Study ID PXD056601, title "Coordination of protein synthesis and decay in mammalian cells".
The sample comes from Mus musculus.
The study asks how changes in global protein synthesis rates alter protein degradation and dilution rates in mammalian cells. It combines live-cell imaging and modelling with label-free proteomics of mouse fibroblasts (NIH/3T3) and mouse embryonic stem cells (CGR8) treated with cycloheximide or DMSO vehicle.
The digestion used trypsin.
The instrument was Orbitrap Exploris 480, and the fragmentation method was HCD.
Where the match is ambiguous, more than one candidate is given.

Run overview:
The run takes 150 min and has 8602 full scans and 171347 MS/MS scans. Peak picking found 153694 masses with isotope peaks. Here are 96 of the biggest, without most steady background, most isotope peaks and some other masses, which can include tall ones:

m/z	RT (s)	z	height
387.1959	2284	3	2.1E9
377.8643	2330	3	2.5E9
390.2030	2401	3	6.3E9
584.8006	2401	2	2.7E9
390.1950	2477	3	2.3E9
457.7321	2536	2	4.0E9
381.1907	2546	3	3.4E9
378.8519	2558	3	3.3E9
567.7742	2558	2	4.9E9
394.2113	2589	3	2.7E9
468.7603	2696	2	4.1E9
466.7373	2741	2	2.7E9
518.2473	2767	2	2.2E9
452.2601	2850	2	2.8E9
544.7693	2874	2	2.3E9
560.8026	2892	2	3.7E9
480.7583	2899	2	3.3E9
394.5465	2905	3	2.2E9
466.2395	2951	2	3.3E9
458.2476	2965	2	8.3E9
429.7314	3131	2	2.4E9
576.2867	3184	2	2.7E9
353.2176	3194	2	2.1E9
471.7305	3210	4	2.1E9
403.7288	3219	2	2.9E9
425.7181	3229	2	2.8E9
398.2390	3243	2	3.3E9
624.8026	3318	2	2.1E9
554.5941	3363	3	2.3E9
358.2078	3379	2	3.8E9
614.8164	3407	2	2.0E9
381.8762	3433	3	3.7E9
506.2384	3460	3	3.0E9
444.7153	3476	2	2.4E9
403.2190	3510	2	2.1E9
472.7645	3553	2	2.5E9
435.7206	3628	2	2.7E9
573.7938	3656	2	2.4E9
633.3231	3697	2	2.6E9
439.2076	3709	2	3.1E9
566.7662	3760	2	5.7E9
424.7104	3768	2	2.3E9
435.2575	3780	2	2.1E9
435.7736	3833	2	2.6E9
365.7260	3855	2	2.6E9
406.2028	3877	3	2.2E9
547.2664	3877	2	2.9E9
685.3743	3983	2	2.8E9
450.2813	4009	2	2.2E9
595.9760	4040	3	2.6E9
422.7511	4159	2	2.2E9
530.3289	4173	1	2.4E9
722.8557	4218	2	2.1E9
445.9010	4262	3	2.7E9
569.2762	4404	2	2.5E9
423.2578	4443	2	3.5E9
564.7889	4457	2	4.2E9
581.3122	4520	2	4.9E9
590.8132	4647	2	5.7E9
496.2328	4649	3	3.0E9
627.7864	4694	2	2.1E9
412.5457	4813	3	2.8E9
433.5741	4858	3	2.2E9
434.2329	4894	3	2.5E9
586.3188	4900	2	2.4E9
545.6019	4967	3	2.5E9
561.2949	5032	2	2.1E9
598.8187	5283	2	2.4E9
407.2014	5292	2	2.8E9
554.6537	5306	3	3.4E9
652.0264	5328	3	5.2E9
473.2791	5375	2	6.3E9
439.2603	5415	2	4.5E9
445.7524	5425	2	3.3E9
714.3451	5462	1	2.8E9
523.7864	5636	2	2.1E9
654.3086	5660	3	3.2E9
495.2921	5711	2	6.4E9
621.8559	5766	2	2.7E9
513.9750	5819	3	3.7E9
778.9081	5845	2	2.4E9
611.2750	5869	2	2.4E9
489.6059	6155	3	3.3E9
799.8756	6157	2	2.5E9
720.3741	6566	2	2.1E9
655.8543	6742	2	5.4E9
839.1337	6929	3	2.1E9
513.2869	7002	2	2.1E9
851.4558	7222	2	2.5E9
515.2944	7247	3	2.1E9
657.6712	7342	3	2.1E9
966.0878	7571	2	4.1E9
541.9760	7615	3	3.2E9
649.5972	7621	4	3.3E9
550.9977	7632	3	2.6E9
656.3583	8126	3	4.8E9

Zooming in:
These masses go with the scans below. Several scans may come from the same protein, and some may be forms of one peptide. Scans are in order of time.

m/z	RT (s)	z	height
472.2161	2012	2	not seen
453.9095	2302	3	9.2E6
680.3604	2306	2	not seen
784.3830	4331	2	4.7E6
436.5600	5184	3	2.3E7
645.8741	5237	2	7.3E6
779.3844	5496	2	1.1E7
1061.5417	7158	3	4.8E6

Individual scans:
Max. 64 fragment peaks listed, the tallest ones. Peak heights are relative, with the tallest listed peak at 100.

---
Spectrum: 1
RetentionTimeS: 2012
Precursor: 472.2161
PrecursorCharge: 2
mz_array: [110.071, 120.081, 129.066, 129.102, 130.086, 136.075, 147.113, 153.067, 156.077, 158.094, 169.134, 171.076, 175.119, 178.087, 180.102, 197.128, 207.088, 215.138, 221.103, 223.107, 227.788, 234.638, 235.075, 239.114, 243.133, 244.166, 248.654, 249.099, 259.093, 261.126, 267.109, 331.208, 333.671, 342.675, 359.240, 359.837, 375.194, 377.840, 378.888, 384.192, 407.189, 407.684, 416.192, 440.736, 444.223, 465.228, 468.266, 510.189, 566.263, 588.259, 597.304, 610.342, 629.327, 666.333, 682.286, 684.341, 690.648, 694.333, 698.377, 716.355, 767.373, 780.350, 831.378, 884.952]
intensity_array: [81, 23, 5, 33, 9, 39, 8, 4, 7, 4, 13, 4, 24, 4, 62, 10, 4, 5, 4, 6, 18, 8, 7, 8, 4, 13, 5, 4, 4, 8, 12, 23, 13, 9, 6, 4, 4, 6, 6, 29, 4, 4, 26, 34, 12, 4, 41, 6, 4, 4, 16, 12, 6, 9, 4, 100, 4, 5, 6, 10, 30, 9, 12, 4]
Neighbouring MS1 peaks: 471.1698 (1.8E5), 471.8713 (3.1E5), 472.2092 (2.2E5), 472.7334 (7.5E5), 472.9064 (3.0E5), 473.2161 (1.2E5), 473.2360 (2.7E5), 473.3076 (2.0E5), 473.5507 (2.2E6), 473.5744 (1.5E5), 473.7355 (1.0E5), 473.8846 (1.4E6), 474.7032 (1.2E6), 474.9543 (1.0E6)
Fragment annotation: none
Proposed sequence: unidentified

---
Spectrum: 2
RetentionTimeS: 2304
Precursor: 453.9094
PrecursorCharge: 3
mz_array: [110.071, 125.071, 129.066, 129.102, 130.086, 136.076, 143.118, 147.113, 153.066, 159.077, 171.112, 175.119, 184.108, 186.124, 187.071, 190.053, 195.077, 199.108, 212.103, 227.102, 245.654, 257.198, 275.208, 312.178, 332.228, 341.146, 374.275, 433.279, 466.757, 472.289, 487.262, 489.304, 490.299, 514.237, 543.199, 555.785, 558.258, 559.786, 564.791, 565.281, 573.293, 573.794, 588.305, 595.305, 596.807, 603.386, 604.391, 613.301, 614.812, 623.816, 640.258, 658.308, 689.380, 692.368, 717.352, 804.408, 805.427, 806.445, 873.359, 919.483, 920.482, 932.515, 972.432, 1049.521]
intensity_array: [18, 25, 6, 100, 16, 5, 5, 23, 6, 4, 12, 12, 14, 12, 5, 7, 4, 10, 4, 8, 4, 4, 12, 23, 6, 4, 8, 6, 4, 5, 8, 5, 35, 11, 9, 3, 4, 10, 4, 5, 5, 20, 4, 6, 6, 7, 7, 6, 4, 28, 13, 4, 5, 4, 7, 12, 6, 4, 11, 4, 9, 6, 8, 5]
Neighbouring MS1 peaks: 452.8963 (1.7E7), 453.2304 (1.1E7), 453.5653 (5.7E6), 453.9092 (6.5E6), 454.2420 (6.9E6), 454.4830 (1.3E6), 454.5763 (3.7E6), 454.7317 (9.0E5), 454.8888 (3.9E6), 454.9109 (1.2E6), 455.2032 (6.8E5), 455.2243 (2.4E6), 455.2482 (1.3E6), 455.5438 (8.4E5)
Fragment annotation:
- y1-H2O+, 129.102
- y1-NH3+, 130.086
- a2+, 143.118
- y1+, 147.113
- b2+, 171.112
- y2-H2O+, 257.198
- y2+, 275.208
- y3+, 374.275
- y8++, 466.757
- y4+, 489.304
- y10++, 559.786
- y11++, 595.305
- y12-H2O++, 614.812
- y12++, 623.816
- y6+, 689.380
- y7+, 804.408
- y8+, 932.515
Proposed sequence: LGAGEKDAEDVKK
Reliability: near certain, 99%
Protein: Serine/threonine-protein kinase N2 (Pkn2, Q8BWW9)
Likely co-fragmented peptide: NPPENSDIGTGKK, charge 3, m/z 452.90; its peaks: b2+ 212.103, y3+ 332.228, y4+ 433.279, y5+ 490.299, y6+ 603.386, y9+ 919.483

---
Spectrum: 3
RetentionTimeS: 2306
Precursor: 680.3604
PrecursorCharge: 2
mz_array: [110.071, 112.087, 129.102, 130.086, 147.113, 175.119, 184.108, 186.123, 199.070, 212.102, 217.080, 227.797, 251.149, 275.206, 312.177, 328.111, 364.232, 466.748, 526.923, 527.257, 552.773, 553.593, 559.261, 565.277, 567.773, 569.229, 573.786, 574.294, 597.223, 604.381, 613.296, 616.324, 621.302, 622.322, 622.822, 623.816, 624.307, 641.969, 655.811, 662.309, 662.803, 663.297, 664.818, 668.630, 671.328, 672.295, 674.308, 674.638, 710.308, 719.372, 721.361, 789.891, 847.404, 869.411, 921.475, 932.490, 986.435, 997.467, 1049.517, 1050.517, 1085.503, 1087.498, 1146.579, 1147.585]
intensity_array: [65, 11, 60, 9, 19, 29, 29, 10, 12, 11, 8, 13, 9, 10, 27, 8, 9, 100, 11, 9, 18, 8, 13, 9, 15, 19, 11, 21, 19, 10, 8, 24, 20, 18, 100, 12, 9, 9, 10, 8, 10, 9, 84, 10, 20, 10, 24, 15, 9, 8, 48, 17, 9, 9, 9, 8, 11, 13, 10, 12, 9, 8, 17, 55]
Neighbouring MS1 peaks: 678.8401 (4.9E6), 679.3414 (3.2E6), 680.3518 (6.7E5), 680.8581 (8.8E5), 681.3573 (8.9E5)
The same neutral mass as scan 2, in a different charge state and at about the same time. The peaks in common include scan 2's y1+, y2+, y8++ and y12++.
Fragment annotation:
- y1-H2O+, 129.102
- y1-NH3+, 130.086
- y1+, 147.113
- y2+, 275.206
- y8++, 466.748
- y12++, 623.816
- b7+, 671.328
- y8+, 932.490
- b10+, 986.435
- b11+, 1085.503
Proposed sequence: LGAGEKDAEDVKK
Reliability: near certain, 98%
Protein: Serine/threonine-protein kinase N2 (Pkn2, Q8BWW9)

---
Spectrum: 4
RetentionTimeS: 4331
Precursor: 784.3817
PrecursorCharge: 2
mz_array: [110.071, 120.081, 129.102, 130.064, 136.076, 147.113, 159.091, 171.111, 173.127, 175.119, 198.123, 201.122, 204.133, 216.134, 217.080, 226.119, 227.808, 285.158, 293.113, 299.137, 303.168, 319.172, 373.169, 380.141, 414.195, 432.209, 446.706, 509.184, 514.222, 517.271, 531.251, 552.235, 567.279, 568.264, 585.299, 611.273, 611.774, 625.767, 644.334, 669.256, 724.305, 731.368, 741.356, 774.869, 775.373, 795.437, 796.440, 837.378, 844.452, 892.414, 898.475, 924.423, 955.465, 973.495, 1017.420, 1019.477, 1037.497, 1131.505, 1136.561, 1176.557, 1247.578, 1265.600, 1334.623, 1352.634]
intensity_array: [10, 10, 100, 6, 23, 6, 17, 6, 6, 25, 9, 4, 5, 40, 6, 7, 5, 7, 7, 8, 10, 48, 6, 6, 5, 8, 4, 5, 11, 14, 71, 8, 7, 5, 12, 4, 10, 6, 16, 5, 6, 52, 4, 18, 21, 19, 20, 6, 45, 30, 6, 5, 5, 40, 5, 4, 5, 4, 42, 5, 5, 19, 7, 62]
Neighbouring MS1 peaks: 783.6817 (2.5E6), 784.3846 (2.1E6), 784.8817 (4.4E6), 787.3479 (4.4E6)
Fragment annotation:
- imm. Y, 136.076
- int. LS-CO, 173.127
- y1+, 175.119
- b2-H2O+, 198.123
- int. LS, 201.122
- b2+, 216.134
- int. SE, 217.080
- b3-H2O+, 285.158
- int. EY, 293.113
- b3+, 303.168
- y3+, 319.172
- b4-H2O+, 414.195
- b4+, 432.209
- int. SEYE, 509.184
- y5-NH3+, 514.222
- y5+, 531.251
- y6+, 644.334
- y7+, 731.368
- p-H2O++, 775.373
- y8+, 844.452
- b8+, 924.423
- y9+, 973.495
- y10+, 1136.561
- y11-H2O+, 1247.578
- y11+, 1265.600
- y12-H2O+, 1334.623
- y12+, 1352.634
Proposed sequence: SKSEYELSIPDSGR
Reliability: near certain, 99%
Protein: Serine/threonine-protein kinase N2 (Pkn2, Q8BWW9)

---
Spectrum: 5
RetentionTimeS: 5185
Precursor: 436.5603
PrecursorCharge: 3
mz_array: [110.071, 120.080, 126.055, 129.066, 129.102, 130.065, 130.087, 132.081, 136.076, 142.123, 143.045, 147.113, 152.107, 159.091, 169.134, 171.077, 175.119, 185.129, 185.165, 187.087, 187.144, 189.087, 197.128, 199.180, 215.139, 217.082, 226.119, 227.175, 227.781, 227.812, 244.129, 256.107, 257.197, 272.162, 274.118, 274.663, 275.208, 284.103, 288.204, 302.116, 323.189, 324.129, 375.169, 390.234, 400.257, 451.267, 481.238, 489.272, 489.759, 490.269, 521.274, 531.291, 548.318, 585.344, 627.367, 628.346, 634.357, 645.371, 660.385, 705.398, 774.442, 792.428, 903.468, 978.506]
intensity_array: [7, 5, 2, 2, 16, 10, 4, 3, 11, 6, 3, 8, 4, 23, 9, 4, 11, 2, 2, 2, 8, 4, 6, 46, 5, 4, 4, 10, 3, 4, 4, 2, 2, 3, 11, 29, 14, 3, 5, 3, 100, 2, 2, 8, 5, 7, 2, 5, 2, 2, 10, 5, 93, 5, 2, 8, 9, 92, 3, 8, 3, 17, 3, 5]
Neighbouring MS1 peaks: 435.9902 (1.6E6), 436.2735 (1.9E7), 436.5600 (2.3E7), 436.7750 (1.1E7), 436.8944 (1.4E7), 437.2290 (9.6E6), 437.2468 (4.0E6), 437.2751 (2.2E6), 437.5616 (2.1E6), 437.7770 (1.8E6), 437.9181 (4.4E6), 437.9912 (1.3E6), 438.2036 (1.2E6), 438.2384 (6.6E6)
Fragment annotation:
- y1-H2O+, 129.102
- y1-NH3+, 130.087
- y1+, 147.113
- imm. W, 159.091
- a2+, 187.144
- b2-H2O+, 197.128
- b2+, 215.139
- y2-H2O+, 257.197
- y2+, 275.208
- y3+, 390.234
- y8++, 489.759
- y4+, 521.274
- y5+, 634.357
- y6+, 705.398
- y7+, 792.428
- y8+, 978.506
Proposed sequence: LTDWSALMDKK
Reliability: near certain, 99%
Protein: Serine/threonine-protein kinase N2 (Pkn2, Q8BWW9)

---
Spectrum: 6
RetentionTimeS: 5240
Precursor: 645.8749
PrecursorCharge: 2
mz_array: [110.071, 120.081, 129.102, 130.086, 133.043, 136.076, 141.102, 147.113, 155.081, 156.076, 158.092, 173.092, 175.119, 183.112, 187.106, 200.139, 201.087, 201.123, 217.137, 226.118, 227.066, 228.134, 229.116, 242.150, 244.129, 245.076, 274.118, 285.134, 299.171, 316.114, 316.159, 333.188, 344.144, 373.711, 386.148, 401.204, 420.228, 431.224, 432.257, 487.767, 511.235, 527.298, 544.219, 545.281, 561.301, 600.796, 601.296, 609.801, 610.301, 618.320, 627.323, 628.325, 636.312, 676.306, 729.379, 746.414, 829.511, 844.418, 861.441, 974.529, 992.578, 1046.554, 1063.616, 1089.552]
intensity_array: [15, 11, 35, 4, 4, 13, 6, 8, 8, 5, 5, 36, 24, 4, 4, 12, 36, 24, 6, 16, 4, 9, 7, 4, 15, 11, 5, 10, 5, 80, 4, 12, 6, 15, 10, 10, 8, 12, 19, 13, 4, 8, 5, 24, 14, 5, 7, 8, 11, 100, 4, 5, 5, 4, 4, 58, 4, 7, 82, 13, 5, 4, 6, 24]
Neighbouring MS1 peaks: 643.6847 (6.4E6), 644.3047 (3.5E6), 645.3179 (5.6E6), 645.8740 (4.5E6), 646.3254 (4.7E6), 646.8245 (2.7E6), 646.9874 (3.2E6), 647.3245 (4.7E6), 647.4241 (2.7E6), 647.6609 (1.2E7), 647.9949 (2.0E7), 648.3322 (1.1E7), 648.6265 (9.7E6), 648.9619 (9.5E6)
Fragment annotation:
- y1-H2O+, 129.102
- y1-NH3+, 130.086
- imm. Y, 136.076
- y1+, 147.113
- a2+, 200.139
- b2+, 228.134
- b3+, 299.171
- b5+, 561.301
- y7+, 829.511
- y8+, 992.578
- y9+, 1063.616
Proposed sequence: NLAYVDNILKK
Reliability: very likely, 90%
Protein: Serine/threonine-protein kinase N2 (Pkn2, Q8BWW9)

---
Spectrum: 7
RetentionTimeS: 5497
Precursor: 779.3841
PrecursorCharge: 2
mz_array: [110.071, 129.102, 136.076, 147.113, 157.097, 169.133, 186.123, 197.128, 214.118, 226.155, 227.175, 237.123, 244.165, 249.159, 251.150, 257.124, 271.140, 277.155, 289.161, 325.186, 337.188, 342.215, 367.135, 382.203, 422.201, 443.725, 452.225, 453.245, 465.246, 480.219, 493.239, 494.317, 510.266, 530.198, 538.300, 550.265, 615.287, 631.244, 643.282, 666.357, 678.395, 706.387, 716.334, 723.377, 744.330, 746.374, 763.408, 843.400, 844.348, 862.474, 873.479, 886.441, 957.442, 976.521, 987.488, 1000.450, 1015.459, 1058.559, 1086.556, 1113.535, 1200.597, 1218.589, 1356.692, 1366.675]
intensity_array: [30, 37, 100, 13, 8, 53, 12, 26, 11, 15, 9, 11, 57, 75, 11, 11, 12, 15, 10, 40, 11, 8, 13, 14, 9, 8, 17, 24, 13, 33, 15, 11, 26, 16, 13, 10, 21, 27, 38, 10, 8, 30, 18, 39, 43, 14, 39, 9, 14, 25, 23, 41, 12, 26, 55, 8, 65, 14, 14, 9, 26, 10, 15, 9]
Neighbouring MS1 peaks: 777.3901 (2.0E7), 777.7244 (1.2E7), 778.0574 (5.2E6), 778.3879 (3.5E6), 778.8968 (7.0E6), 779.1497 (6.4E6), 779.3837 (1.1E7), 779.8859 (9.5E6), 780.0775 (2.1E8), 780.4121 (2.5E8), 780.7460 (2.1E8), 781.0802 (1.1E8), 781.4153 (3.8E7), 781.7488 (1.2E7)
Fragment annotation:
- y2+, 289.161
- y7-NH3+, 844.348
- y9+, 1015.459
Proposed sequence: ATSVALPGWSPSDNR
Reliability: toss-up, 60%
Also possible: something unlisted - toss-up, 40%
Protein: Serine/threonine-protein kinase N2 (Pkn2, Q8BWW9), if the peptide is right
Likely co-fragmented peptide: YIPVQQGPVGVNVTYGGDHIPK, charge 3, m/z 780.08; its peaks: y1+ 147.113, y2+ 244.165, b2+ 277.155, y6+ 666.357, y7+ 723.377, y8+ 886.441, y9+ 987.488, y10+ 1086.556, y11+ 1200.597, y13+ 1356.692

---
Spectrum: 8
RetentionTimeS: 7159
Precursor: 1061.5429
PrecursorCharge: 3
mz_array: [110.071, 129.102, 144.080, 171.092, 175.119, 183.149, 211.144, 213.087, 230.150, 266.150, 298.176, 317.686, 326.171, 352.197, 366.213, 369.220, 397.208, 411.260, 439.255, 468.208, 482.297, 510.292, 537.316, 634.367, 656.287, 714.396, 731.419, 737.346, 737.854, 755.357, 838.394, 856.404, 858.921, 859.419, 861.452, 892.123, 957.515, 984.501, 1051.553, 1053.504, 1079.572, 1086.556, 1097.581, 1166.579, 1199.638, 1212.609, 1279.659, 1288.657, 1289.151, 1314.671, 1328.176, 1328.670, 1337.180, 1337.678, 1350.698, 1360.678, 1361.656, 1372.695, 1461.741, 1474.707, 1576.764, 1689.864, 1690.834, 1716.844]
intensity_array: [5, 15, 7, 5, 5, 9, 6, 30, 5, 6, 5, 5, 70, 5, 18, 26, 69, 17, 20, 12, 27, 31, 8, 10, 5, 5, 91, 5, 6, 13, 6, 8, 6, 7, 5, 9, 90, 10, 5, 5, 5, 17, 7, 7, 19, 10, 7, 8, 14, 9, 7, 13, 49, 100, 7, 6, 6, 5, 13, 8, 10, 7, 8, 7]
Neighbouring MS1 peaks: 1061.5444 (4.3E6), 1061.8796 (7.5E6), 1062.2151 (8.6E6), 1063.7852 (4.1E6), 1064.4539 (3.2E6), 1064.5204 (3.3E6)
Fragment annotation:
- y1+, 175.119
- a2+, 183.149
- b2+, 211.144
- int. PD, 213.087
- int. TK, 230.150
- int. APP, 266.150
- a3+, 298.176
- y6++, 317.686
- b3+, 326.171
- y3-NH3+, 352.197
- y7++, 366.213
- y3+, 369.220
- int. PDLA, 397.208
- a4+, 411.260
- b4+, 439.255
- int. PPASD, 468.208
- a5+, 482.297
- b5+, 510.292
- y5+, 537.316
- y6+, 634.367
- y7-NH3+, 714.396
- y7+, 731.419
- b17++, 861.452
- y9+, 957.515
- y19-NH3++, 1051.553
- y10+, 1086.556
- y11+, 1199.638
- y24++, 1288.657
- y24++ iso1, 1289.151
- y12+, 1314.671
- y25-H2O++, 1328.176
- y25-NH3++, 1328.670
- y25++, 1337.180
- y25++ iso1, 1337.678
- y26++, 1372.695
- y13+, 1461.741
- y14+, 1576.764
Proposed sequence: IPDLAPPASDSTVTKLDFDLEPEPPPAPPR
Reliability: near certain, 99%
Protein: Serine/threonine-protein kinase N2 (Pkn2, Q8BWW9)

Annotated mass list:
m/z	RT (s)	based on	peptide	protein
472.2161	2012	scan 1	not assigned	-
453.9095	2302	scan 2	LGAGEKDAEDVKK	Pkn2
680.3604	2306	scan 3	LGAGEKDAEDVKK	Pkn2
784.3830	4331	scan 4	SKSEYELSIPDSGR	Pkn2
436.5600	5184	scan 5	LTDWSALMDKK	Pkn2
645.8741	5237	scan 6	NLAYVDNILKK	Pkn2
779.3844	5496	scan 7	ATSVALPGWSPSDNR (uncertain)	Pkn2, if the peptide is right
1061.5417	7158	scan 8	IPDLAPPASDSTVTKLDFDLEPEPPPAPPR	Pkn2

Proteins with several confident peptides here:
- Scans 2, 3, 4, 5, 6 and 8: 5 peptides of Serine/threonine-protein kinase N2 (Pkn2, Q8BWW9). These scans cover residues 78-88, 550-579, 619-632, 899-911 and 917-927 of its 983 residues. Scan 7 may belong here too.